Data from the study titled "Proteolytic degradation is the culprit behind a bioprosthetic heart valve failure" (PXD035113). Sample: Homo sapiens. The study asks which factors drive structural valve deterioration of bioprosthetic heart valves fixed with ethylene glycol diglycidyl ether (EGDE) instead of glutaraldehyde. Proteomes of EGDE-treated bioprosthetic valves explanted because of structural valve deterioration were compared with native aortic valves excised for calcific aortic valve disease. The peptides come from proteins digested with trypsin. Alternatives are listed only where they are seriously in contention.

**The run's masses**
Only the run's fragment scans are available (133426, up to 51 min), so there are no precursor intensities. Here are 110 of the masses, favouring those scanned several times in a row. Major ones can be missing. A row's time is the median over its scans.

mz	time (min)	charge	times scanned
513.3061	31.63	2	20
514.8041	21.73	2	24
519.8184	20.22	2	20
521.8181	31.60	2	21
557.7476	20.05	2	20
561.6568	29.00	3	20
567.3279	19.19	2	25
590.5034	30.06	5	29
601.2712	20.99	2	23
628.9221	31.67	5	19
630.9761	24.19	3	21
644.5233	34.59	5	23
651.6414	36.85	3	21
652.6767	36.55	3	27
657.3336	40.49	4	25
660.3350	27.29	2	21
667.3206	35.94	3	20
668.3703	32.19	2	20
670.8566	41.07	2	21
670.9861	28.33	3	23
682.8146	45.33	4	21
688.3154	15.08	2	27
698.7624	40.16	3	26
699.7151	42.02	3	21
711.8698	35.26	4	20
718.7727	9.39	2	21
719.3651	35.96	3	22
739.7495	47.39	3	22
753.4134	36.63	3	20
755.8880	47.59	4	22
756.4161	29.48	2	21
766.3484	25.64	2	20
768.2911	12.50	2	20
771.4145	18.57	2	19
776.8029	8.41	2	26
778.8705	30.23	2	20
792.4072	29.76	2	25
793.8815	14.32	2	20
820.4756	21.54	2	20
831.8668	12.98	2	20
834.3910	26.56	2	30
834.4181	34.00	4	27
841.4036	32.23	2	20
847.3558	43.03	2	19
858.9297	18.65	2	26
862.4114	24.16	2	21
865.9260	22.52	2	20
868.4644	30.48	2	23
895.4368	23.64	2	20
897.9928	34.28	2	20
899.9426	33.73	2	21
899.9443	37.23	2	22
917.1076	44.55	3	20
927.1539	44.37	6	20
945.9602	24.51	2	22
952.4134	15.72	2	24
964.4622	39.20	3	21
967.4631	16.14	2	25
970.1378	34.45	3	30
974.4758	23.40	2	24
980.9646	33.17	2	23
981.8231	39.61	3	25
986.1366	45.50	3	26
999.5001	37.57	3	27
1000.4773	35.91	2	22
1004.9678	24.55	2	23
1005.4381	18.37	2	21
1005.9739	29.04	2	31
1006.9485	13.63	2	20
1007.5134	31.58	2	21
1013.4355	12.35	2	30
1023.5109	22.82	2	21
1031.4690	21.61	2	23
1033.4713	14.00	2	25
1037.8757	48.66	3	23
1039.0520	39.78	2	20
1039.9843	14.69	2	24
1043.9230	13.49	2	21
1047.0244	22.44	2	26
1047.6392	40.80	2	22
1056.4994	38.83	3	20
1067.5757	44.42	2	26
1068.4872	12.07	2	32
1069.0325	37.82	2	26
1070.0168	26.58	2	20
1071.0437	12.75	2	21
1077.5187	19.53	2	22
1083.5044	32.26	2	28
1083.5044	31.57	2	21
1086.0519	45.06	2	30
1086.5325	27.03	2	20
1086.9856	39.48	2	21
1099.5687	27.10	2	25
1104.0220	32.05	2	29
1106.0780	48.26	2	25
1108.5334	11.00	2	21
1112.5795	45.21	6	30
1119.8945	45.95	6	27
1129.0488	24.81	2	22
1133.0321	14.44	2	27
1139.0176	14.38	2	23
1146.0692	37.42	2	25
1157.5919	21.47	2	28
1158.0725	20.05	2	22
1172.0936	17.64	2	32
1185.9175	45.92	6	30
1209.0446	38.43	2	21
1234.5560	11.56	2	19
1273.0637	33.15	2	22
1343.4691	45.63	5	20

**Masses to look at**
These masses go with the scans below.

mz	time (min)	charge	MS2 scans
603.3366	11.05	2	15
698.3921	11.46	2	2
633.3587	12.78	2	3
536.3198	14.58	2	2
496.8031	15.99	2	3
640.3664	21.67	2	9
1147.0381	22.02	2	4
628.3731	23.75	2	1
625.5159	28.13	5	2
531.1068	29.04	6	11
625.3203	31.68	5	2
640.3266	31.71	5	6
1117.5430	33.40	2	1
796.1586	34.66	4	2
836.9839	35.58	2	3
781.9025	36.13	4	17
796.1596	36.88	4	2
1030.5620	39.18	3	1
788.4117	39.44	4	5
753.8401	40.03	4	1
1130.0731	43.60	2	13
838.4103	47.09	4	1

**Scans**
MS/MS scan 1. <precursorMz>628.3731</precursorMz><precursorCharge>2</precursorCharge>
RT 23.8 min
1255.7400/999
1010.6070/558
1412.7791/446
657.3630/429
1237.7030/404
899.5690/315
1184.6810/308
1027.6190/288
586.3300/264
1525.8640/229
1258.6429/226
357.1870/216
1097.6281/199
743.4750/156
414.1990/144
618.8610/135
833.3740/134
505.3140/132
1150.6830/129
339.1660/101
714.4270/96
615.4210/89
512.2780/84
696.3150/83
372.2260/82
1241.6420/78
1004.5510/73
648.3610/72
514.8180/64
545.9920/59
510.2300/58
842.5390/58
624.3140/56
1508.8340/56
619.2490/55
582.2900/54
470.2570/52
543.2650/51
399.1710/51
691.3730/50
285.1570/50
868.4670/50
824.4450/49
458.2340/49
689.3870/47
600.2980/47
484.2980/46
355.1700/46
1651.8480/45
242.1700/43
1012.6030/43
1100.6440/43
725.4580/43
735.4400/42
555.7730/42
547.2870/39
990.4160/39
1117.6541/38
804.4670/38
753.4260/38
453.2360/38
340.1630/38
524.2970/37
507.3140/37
Marked peaks: 615.4210 = y5, 743.4750 = y6 +Q, 842.5390 = y7 +V, 899.5690 = y8 +G, 1027.6190 = y9 +Q, 414.1990 = b4, 868.4670 = b8, 1010.6070 = y9-NH3, 339.1660 = b3-H2O, 1255.7400 = p, 285.1570 = internal-QGV
Interpretation: DLQGVQNLLKK
Match confidence: 99%
Other possibilities: none in contention

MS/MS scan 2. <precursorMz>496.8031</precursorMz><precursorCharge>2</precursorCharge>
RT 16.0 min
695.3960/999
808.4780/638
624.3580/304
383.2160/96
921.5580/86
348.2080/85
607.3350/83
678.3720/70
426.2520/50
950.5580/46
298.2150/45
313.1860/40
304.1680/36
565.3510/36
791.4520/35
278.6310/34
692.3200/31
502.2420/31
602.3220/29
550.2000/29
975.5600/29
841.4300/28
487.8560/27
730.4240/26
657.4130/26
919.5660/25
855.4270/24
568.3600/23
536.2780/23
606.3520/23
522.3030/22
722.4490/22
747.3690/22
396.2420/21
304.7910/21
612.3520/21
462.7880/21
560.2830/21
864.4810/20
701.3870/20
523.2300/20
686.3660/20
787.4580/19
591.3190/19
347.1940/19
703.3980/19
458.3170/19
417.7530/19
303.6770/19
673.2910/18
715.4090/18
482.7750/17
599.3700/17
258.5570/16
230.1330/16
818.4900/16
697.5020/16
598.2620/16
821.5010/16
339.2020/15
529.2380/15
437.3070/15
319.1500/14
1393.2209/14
Marked peaks: 383.2160 = y3 +HAR, 624.3580 = y5 +QL, 695.3960 = y6 +A, 808.4780 = y7 +L, 921.5580 = y8 +L, 298.2150 = b3 +ALL, 818.4900 = b8, 607.3350 = y5-NH3, 304.1680 = y5-NH3++, 678.3720 = y6-NH3, 791.4520 = y7-NH3, 730.4240 = b7-NH3, 313.1860 = internal-LAQ
Interpretation: ALLAQLHAR
Match confidence: 99%
Other possibilities: none in contention

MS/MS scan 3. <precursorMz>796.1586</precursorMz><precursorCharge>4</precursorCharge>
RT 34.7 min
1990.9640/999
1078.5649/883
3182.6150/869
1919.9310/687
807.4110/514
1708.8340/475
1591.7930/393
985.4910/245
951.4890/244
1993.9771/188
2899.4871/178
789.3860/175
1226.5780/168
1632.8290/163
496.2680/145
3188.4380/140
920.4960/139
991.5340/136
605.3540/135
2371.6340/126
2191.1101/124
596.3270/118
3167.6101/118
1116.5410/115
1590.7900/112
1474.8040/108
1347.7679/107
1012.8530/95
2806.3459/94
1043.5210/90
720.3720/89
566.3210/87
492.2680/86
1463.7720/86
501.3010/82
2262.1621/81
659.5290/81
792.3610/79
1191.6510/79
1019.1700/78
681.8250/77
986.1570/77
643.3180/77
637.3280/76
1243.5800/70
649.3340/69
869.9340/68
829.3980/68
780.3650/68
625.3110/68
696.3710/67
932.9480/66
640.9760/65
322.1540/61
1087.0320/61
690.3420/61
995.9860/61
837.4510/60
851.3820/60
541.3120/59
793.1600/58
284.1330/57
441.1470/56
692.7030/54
Marked peaks: 492.2680 = y4, 605.3540 = y5 +L, 720.3720 = y6 +D, 807.4110 = y7 +S, 920.4960 = y8 +L, 991.5340 = y9 +A, 496.2680 = y9++, 1078.5649 = y10 +S, 1191.6510 = y11 +L, 596.3270 = y11++, 1708.8340 = b16, 1919.9310 = b18 +PN, 1990.9640 = b19 +A, 995.9860 = b19++, 1043.5210 = b20-H2O++, 1087.0320 = b21-H2O++
Interpretation: [Carbamidomethyl]-KVADALTNAVAHVDDMPNALSALSDLHAHK
Match confidence: 15%
Other possibilities: KVADALTNAVAH[Carbamidomethyl]VDDMPNALSALSDLHAHK (prob. 10%); K[Carbamidomethyl]VADALTNAVAHVDDMPNALSALSDLHAHK (prob. 5%); something else (prob. 70%)
These differ only in where the modification sits.

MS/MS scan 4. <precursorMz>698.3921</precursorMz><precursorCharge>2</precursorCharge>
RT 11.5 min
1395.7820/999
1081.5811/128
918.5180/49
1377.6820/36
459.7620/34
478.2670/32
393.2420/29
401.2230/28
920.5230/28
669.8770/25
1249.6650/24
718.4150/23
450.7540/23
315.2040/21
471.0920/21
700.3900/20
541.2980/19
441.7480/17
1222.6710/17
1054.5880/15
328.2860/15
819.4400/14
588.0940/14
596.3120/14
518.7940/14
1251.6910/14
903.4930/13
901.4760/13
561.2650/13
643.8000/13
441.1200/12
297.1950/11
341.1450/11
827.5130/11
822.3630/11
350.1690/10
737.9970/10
Marked peaks: 315.2040 = y3 +PAK, 478.2670 = y4 +Y, 393.2420 = b3 +RVH, 819.4400 = b7, 918.5180 = b8 +V, 459.7620 = b8++, 1081.5811 = b9 +Y, 541.2980 = b9++, 1249.6650 = b11 +PA, 297.1950 = y3-H2O, 700.3900 = b6-H2O, 401.2230 = b7-H2O++, 450.7540 = b8-H2O++, 1395.7820 = p
Interpretation: RVHPQ[Deamidated]VTVYPAK
Match confidence: 70%
Other possibilities: something else (prob. 30%)

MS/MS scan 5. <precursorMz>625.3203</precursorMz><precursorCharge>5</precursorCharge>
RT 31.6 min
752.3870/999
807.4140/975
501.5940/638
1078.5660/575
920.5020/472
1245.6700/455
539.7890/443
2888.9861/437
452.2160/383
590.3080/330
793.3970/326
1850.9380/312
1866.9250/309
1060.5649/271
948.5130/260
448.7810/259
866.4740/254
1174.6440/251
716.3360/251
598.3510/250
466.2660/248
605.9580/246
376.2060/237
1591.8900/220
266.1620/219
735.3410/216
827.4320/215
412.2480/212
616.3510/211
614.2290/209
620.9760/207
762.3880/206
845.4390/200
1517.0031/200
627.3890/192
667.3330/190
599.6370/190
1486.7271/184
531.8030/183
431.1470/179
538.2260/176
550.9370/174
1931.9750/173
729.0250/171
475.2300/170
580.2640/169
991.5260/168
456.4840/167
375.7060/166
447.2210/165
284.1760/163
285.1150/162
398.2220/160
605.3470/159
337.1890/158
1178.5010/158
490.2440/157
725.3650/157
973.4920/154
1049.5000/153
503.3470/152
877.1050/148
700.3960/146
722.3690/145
Marked peaks: 284.1760 = y2 +HK, 605.3470 = y5 +LHA, 807.4140 = y7 +SD, 920.5020 = y8 +L, 991.5260 = y9 +A, 1078.5660 = y10 +S, 539.7890 = y10++, 598.3510 = b6, 398.2220 = b8++ +T[Dehydrated]N, 866.4740 = b9 +A, 501.5940 = b15+++, 620.9760 = b18+++ +M[Oxidation]PN, 266.1620 = y2-H2O, 1060.5649 = y10-H2O, 1174.6440 = y11-NH3, 1245.6700 = y12-NH3, 948.5130 = b10-NH3
Interpretation: KVADALT[Dehydrated]NAVAHVDDM[Oxidation]PNALSALSDLHAHK
Match confidence: 30%
Other possibilities: something else (prob. 70%)

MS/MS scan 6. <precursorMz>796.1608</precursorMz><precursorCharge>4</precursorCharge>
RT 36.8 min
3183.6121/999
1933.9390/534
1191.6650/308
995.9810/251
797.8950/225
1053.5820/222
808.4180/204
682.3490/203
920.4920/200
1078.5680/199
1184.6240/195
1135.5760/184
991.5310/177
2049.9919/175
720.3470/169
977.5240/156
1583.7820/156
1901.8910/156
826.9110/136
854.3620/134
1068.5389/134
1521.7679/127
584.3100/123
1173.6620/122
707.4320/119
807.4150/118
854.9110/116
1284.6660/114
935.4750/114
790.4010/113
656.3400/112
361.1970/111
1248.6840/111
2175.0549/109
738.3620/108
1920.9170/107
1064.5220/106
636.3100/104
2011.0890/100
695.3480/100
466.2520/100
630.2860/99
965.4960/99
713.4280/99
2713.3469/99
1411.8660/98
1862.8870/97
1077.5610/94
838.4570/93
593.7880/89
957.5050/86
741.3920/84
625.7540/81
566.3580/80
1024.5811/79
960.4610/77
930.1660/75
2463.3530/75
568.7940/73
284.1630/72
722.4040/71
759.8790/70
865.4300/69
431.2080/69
Marked peaks: no assignments
Interpretation: unassigned

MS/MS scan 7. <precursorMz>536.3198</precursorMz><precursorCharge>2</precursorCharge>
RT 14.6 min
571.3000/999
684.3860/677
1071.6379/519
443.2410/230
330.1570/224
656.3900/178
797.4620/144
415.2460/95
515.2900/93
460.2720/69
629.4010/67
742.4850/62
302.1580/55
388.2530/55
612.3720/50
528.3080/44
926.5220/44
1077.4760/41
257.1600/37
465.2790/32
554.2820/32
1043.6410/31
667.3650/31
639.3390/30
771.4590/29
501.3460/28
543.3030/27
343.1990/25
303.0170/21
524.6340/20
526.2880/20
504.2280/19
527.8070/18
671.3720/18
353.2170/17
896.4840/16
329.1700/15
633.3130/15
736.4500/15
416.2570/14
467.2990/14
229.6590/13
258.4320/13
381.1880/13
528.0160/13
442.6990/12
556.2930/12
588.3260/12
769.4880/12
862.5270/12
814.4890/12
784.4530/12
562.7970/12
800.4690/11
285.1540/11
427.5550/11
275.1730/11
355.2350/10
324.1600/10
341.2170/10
Marked peaks: 275.1730 = y2 +QK, 388.2530 = y3 +I, 501.3460 = y4 +L, 629.4010 = y6 +AG, 443.2410 = b4, 571.3000 = b6 +AG, 684.3860 = b7 +L, 797.4620 = b8 +I, 612.3720 = y6-NH3, 554.2820 = b6-NH3, 667.3650 = b7-NH3, 415.2460 = a4, 543.3030 = a6, 656.3900 = a7, 527.8070 = p-NH3++, 1071.6379 = p, 355.2350 = internal-LIQ
Interpretation: QSARAGLIQK
Match confidence: 85%
Other possibilities: something else (prob. 15%)

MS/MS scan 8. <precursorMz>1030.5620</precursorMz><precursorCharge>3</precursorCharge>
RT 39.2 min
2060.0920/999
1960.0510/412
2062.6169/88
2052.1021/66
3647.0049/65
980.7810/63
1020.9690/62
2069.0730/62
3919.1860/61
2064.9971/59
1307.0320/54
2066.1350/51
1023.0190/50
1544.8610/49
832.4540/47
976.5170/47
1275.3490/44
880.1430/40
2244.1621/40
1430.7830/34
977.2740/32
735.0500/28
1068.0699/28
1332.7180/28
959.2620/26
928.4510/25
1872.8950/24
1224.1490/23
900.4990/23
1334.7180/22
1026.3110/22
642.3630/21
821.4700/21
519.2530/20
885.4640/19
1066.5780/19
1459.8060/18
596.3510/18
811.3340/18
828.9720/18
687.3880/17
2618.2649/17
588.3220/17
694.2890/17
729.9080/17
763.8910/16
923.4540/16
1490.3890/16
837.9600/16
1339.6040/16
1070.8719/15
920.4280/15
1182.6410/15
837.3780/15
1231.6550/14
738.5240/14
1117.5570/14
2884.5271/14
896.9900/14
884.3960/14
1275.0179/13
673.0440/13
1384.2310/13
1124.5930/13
Marked peaks: 687.3880 = y11++, 2052.1021 = y17, 900.4990 = b9, 1124.5930 = b11 +HS
Interpretation: LVVATDISTHSLILHDLIPPPVC[Carbamidomethyl]RFM[Oxidation]K as its M+1 isotope
Match confidence: 20%
Other possibilities: LVVATDISTHSLILHDLIP[Oxidation]PPVC[Carbamidomethyl]RFMK as its M+1 isotope (prob. 5%); LVVATDISTHSLILHDLIPP[Oxidation]PVC[Carbamidomethyl]RFMK as its M+1 isotope (prob. 5%); LVVATDISTHSLILHDLIPPP[Oxidation]VC[Carbamidomethyl]RFMK as its M+1 isotope (prob. 5%); something else (prob. 65%)
These differ only in where the modification sits.

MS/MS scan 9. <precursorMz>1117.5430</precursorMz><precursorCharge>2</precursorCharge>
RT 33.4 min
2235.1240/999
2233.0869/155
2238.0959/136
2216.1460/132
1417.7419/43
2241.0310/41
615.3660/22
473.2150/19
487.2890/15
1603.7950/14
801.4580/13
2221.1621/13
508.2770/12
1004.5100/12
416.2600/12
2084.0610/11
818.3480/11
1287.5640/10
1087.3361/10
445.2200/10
Marked peaks: 416.2600 = y3 +LQR, 487.2890 = y4 +A, 615.3660 = y5 +Q, 801.4580 = y7 +SV, 1417.7419 = y13, 1603.7950 = y15 +AD, 473.2150 = b4, 445.2200 = a4
Interpretation: C[Carbamidomethyl]QALSAADPGSDLFSVQALQR
Match confidence: 90%
Other possibilities: none in contention

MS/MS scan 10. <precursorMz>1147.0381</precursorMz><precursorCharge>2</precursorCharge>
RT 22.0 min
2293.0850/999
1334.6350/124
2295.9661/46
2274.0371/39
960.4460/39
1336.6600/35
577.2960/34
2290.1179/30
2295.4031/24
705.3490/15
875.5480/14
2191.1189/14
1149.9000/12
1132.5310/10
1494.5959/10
Marked peaks: 577.2960 = y5, 705.3490 = y7 +GA, 1334.6350 = y14, 2293.0850 = p
Interpretation: GVDGQTGSGTVPGAEGFAGAP[Oxidation]GYPK
Match confidence: 35%
Other possibilities: something else (prob. 65%)

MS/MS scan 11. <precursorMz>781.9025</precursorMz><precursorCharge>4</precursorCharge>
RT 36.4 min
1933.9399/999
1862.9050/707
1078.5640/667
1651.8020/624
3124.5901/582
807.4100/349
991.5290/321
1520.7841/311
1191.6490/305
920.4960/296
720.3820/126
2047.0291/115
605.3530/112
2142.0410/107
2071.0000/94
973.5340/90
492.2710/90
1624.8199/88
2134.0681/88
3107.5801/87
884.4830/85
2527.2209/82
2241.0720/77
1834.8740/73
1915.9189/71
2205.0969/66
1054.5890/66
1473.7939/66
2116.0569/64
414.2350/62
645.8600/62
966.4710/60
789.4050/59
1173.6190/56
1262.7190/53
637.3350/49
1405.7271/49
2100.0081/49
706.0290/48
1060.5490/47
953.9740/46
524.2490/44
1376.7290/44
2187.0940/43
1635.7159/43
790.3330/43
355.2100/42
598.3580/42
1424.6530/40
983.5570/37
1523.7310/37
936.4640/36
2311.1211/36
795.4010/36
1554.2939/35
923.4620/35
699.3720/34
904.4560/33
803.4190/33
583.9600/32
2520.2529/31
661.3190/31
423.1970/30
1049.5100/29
Marked peaks: 355.2100 = y3 +AHK, 492.2710 = y4 +H, 605.3530 = y5 +L, 720.3820 = y6 +D, 807.4100 = y7 +S, 920.4960 = y8 +L, 991.5290 = y9 +A, 1078.5640 = y10 +S, 1376.7290 = y13 +NAL, 1473.7939 = y14 +P, 1834.8740 = y17 +DDM, 2071.0000 = y19 +HV, 2142.0410 = y20 +A, 2527.2209 = y24, 904.4560 = y26+++ +AL, 966.4710 = y28+++ +AD, 414.2350 = b4, 598.3580 = b6 +AL, 884.4830 = b9 +TNA, 983.5570 = b10 +V, 1054.5890 = b11 +A, 1191.6490 = b12 +H, 645.8600 = b13++ +V, 1405.7271 = b14 +D, 1520.7841 = b15 +D, 1651.8020 = b16 +M, 1862.9050 = b18 +PN, 1933.9399 = b19 +A, 2047.0291 = b20 +L, 2134.0681 = b21 +S, 2205.0969 = b22 +A, 2520.2529 = b25 +LSD, 789.4050 = y7-H2O, 973.5340 = y9-H2O, 1060.5490 = y10-H2O, 1915.9189 = b19-H2O, 2116.0569 = b21-H2O, 2187.0940 = b22-H2O, 3124.5901 = p, 423.1970 = internal-AHVD
Interpretation: KVADALTNAVAHVDDMPNALSALSDLHAHK
Match confidence: 99%
Other possibilities: none in contention

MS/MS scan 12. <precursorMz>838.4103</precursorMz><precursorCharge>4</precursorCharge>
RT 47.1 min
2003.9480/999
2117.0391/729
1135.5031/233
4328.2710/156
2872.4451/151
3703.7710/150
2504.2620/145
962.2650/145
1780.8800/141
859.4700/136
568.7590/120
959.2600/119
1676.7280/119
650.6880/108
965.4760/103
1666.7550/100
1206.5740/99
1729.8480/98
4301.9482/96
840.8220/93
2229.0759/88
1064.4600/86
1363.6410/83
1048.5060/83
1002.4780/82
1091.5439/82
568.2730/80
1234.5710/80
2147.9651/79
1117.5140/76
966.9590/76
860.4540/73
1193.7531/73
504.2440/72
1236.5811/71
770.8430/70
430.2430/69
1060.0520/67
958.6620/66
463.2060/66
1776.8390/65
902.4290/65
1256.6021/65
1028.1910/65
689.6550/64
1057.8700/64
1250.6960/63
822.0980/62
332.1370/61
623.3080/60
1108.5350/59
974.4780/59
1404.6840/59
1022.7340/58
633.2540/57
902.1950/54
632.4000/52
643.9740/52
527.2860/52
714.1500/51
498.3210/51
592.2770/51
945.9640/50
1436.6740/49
Marked peaks: 1776.8390 = y14, 2003.9480 = y17 +GGI, 1002.4780 = y17++, 2117.0391 = y18 +L, 1064.4600 = b9, 1135.5031 = b10 +A, 1234.5710 = b11 +V, 1404.6840 = b13 +LG, 1206.5740 = a11
Interpretation: DFGTHYITEAVLGGIYEYTLVMNKEAMER
Match confidence: 60%
Other possibilities: something else (prob. 40%)

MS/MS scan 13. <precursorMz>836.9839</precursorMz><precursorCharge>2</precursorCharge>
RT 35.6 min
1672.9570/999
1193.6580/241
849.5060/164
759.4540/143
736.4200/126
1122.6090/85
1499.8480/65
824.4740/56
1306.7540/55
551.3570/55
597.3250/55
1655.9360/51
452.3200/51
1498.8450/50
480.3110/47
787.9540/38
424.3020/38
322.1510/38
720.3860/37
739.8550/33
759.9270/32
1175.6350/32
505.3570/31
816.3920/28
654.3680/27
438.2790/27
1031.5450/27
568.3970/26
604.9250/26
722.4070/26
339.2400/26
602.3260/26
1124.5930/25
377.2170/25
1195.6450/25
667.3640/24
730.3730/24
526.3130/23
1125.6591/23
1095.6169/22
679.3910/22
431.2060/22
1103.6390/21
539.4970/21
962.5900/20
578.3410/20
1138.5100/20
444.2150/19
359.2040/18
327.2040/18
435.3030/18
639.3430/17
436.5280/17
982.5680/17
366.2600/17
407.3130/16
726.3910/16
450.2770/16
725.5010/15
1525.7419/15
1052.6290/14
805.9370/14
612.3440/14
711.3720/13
Marked peaks: 450.2770 = y3 +FRK, 578.3410 = y4 +Q, 679.3910 = y5 +T, 736.4200 = y6 +G, 849.5060 = y7 +I, 962.5900 = y8 +I, 1122.6090 = y9 +C[Carbamidomethyl], 1193.6580 = y10 +A, 597.3250 = y10++, 1306.7540 = y11 +L, 480.3110 = b5, 551.3570 = b6 +A, 711.3720 = b7 +C[Carbamidomethyl], 824.4740 = b8 +I, 1095.6169 = b11 +IGT, 1175.6350 = y10-H2O, 1498.8450 = y13-H2O, 1499.8480 = y13-NH3, 1672.9570 = p
Interpretation: VGPLLAC[Carbamidomethyl]IIGTQFRK
Match confidence: 99%
Other possibilities: none in contention

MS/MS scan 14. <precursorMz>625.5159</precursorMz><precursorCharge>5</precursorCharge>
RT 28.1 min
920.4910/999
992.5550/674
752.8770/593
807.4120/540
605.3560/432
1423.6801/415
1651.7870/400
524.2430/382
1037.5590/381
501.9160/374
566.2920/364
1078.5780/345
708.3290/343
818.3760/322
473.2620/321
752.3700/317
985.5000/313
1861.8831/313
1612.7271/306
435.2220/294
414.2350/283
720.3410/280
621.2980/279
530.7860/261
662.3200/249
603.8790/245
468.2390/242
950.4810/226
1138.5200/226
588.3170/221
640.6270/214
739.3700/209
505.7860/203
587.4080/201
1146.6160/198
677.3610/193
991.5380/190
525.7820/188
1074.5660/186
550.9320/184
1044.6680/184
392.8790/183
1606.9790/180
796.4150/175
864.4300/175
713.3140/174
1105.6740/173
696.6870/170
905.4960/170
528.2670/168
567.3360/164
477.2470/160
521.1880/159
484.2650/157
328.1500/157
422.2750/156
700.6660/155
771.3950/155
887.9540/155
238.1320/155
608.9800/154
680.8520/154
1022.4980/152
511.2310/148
Marked peaks: 605.3560 = y5, 807.4120 = y7 +SD, 920.4910 = y8 +L, 991.5380 = y9 +A, 1078.5780 = y10 +S, 414.2350 = b4, 796.4150 = b8, 1037.5590 = b11 +AVA, 752.3700 = b15++, 501.9160 = b15+++, 550.9320 = b16+++ +M[Oxidation], 1861.8831 = b18 +PN, 621.2980 = b18+++, 588.3170 = y5-NH3, 530.7860 = y10-H2O++, 468.2390 = b5-NH3
Interpretation: KVADALTN[Ammonia-loss]AVAHVDDM[Oxidation]PNALSALSDLHAHK
Match confidence: 30%
Other possibilities: something else (prob. 70%)

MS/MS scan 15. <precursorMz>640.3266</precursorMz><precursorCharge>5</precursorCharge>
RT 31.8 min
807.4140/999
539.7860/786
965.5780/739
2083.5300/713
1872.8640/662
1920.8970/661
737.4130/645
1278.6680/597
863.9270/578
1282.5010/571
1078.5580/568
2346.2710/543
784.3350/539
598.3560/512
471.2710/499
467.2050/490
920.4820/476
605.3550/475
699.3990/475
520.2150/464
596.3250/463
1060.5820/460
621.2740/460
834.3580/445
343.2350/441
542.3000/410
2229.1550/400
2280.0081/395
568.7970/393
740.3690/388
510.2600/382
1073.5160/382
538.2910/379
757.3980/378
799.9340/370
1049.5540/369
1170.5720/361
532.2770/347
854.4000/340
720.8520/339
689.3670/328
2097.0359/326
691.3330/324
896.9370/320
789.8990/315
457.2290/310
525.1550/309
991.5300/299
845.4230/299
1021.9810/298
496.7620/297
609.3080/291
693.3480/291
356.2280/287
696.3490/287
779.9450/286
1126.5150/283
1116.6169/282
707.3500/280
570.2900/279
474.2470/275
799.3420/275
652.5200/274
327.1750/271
Marked peaks: no assignments
Interpretation: unidentified

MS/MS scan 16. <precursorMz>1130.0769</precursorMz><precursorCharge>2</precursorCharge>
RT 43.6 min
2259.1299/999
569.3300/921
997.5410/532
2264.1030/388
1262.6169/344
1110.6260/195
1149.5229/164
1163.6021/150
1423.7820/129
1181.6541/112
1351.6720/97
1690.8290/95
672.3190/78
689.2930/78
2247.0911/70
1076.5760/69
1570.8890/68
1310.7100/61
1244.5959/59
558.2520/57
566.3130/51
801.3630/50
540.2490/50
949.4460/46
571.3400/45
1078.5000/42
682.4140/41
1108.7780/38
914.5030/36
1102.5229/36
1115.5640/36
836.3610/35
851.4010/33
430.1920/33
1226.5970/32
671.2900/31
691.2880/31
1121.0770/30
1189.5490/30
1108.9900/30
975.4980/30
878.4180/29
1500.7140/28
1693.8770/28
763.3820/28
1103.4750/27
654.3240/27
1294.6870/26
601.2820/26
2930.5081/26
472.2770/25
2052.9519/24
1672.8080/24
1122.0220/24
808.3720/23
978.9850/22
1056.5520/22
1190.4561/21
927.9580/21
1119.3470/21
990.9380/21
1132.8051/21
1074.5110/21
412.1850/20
Marked peaks: 472.2770 = y4, 569.3300 = y5 +P, 682.4140 = y6 +I, 997.5410 = y9 +PMS, 1110.6260 = y10 +I, 1181.6541 = y11 +A, 1310.7100 = y12 +E, 1423.7820 = y13 +L, 430.1920 = b5, 558.2520 = b7 +GA, 689.2930 = b8 +M, 836.3610 = b9 +F, 949.4460 = b10 +L, 1078.5000 = b11 +E, 1149.5229 = b12 +A, 1262.6169 = b13 +I, 1690.8290 = b17, 412.1850 = b5-H2O, 540.2490 = b7-H2O, 671.2900 = b8-H2O, 1244.5959 = b13-H2O, 1672.8080 = b17-H2O, 808.3720 = a9, 1121.0770 = p-H2O++, 2259.1299 = p
Interpretation: GTEAAGAMFLEAIPMSIPPEVK
Match confidence: 99%
Other possibilities: none in contention

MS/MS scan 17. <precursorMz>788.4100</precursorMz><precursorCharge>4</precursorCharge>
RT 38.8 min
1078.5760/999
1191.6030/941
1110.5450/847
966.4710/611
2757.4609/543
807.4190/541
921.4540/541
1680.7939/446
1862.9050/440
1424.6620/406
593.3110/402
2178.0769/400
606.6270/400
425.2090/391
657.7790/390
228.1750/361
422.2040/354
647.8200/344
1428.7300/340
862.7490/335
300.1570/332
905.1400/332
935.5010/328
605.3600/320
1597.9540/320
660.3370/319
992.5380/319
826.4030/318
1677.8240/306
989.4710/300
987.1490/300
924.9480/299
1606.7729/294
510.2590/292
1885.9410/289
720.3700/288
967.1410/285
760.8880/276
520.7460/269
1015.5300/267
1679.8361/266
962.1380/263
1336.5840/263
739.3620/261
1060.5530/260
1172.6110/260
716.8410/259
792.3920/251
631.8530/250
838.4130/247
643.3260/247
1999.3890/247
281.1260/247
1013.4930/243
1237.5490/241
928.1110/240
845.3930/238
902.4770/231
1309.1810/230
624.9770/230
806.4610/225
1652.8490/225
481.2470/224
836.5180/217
Marked peaks: no assignments
Interpretation: no confident match

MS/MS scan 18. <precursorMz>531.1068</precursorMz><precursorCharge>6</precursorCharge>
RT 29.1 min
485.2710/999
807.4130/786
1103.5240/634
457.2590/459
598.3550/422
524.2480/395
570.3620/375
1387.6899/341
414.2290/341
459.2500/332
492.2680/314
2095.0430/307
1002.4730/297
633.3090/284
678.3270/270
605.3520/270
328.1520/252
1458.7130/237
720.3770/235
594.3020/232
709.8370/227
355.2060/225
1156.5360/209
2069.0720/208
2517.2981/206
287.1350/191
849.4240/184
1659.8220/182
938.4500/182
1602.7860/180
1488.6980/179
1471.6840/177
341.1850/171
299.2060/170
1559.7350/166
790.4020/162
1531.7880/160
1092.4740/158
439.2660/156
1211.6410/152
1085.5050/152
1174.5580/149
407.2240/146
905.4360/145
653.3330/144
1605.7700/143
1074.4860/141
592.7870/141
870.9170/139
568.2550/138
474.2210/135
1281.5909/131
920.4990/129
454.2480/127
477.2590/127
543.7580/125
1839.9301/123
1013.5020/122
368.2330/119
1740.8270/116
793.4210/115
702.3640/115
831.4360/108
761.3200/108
Marked peaks: 355.2060 = y3 +AHK, 492.2680 = y4 +H, 605.3520 = y5 +L, 720.3770 = y6 +D, 807.4130 = y7 +S, 920.4990 = y8 +L, 831.4360 = y15++, 790.4020 = y22+++, 299.2060 = b3 +KVA, 414.2290 = b4 +D, 485.2710 = b5 +A, 598.3550 = b6 +L, 407.2240 = b8++ +TN, 702.3640 = y6-H2O, 570.3620 = a6, 287.1350 = internal-TNA
Interpretation: KVADALTNAVAHVDDM[Carbamidomethyl]PNALSALSDLHAHK
Match confidence: 20%
Other possibilities: KVADALTNAVAH[Carbamidomethyl]VDDMPNALSALSDLHAHK (prob. 10%); something else (prob. 70%)
These differ only in where the modification sits.

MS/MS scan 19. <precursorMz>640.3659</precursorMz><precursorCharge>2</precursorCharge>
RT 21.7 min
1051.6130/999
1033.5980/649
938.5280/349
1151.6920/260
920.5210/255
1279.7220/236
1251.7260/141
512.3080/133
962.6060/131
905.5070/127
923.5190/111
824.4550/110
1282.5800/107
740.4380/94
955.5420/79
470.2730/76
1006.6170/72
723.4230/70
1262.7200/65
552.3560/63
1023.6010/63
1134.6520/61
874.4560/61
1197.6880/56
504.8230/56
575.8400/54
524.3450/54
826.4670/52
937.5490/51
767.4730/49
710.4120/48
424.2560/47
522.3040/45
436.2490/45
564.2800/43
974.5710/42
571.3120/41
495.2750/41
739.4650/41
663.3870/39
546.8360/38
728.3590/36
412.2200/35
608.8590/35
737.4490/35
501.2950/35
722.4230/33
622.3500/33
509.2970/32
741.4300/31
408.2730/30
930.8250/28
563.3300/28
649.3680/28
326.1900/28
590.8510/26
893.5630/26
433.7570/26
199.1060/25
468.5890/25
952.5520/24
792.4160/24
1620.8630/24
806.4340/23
Marked peaks: no assignments
Interpretation: unassigned

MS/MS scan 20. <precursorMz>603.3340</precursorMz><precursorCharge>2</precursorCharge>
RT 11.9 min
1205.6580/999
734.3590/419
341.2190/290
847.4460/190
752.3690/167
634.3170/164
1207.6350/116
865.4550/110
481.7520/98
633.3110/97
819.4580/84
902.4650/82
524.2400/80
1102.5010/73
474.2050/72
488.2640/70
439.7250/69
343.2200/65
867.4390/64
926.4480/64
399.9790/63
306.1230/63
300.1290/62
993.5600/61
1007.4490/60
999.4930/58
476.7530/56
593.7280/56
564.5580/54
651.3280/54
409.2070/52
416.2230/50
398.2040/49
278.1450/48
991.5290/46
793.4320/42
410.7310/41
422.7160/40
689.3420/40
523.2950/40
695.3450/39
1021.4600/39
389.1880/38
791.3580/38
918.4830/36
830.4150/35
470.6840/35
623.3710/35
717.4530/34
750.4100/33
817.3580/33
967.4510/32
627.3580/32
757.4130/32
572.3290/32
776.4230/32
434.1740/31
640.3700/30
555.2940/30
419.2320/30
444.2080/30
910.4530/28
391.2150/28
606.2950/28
Marked peaks: 341.2190 = y3 +PPK, 651.3280 = b5, 752.3690 = b6 +T, 865.4550 = b7 +I, 481.7520 = b8++ +P, 306.1230 = b2-NH3, 633.3110 = b5-H2O, 734.3590 = b6-H2O, 847.4460 = b7-H2O, 1205.6580 = p
Interpretation: [Carbamidomethyl]-HQQTVTIPPK
Match confidence: 25%
Other possibilities: H[Carbamidomethyl]QQTVTIPPK (prob. 10%); something else (prob. 65%)
These differ only in where the modification sits.

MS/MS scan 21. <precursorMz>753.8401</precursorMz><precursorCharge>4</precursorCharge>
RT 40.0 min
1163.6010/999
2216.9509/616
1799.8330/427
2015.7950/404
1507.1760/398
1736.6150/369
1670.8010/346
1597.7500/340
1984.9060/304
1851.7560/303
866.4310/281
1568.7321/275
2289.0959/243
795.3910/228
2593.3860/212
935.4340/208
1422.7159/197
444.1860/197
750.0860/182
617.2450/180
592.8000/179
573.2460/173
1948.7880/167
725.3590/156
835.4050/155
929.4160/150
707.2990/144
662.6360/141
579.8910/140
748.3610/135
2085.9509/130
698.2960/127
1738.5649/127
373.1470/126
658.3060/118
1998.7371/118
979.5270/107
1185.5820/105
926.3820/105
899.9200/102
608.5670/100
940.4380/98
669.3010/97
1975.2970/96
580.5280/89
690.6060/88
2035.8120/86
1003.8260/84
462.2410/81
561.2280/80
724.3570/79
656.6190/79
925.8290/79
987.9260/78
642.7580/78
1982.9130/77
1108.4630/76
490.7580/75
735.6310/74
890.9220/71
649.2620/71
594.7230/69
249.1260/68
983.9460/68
Marked peaks: 724.3570 = y6, 795.3910 = y7 +A, 866.4310 = y8 +A, 979.5270 = y9 +L, 1163.6010 = y11 +PS, 698.2960 = b6, 642.7580 = b11++, 2015.7950 = b18-H2O
Interpretation: SHC[Carbamidomethyl]IAEVENDEM[Oxidation]PADLPSLAADFVESK, carrying a sodium ion in place of a proton (+21.982 Da) at an undetermined site
Match confidence: 35%
Other possibilities: SHC[Carbamidomethyl]IAEVENDEMP[Oxidation]ADLPSLAADFVESK plus a sodium ion in place of a proton (+21.982 Da), site not determined (prob. 5%); something else (prob. 60%)
These differ only in where the modification sits.

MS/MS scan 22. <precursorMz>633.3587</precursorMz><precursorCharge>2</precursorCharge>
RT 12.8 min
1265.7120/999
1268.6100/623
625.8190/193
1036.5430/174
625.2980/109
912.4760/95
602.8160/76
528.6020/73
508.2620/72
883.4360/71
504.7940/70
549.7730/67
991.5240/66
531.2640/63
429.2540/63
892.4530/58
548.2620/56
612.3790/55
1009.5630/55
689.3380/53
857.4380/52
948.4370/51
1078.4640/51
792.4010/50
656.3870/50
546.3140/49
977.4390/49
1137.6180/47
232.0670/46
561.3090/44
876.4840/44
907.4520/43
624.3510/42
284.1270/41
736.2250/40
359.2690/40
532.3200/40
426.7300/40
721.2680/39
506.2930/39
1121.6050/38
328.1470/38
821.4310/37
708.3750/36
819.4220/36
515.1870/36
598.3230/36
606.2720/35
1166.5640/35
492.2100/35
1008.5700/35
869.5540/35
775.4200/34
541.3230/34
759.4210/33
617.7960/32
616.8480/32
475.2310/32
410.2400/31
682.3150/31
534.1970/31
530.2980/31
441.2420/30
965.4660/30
Marked peaks: 359.2690 = y3 +VLK, 1008.5700 = y9, 504.7940 = y9++, 1137.6180 = y10 +E, 907.4520 = b8, 612.3790 = y6-H2O, 328.1470 = b3-NH3, 624.3510 = p-H2O++, 1265.7120 = p
Interpretation: KESYKVGDVLK
Match confidence: 90%
Other possibilities: none in contention

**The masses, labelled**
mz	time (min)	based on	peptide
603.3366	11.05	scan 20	[Carbamidomethyl]-HQQTVTIPPK (only a guess)
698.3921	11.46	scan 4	RVHPQ[Deamidated]VTVYPAK (uncertain)
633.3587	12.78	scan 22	KESYKVGDVLK
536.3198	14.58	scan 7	QSARAGLIQK
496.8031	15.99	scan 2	ALLAQLHAR
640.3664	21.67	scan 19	unassigned
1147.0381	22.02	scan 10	GVDGQTGSGTVPGAEGFAGAP[Oxidation]GYPK (only a guess)
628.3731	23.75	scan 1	DLQGVQNLLKK
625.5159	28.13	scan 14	KVADALTN[Ammonia-loss]AVAHVDDM[Oxidation]PNALSALSDLHAHK (only a guess)
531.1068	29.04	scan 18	KVADALTNAVAHVDDM[Carbamidomethyl]PNALSALSDLHAHK (only a guess)
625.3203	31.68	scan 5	KVADALT[Dehydrated]NAVAHVDDM[Oxidation]PNALSALSDLHAHK (only a guess)
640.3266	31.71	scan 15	unassigned
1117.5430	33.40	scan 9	C[Carbamidomethyl]QALSAADPGSDLFSVQALQR
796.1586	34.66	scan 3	[Carbamidomethyl]-KVADALTNAVAHVDDMPNALSALSDLHAHK (only a guess)
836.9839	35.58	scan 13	VGPLLAC[Carbamidomethyl]IIGTQFRK
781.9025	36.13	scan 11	KVADALTNAVAHVDDMPNALSALSDLHAHK
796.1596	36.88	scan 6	unassigned
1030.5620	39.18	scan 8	LVVATDISTHSLILHDLIPPPVC[Carbamidomethyl]RFM[Oxidation]K as its M+1 isotope (only a guess)
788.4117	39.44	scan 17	unassigned
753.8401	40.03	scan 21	SHC[Carbamidomethyl]IAEVENDEM[Oxidation]PADLPSLAADFVESK and a sodium ion in place of a proton (+21.982 Da), position not fixed by the fragments (only a guess)
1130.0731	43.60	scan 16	GTEAAGAMFLEAIPMSIPPEVK
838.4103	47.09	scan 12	DFGTHYITEAVLGGIYEYTLVMNKEAMER (uncertain)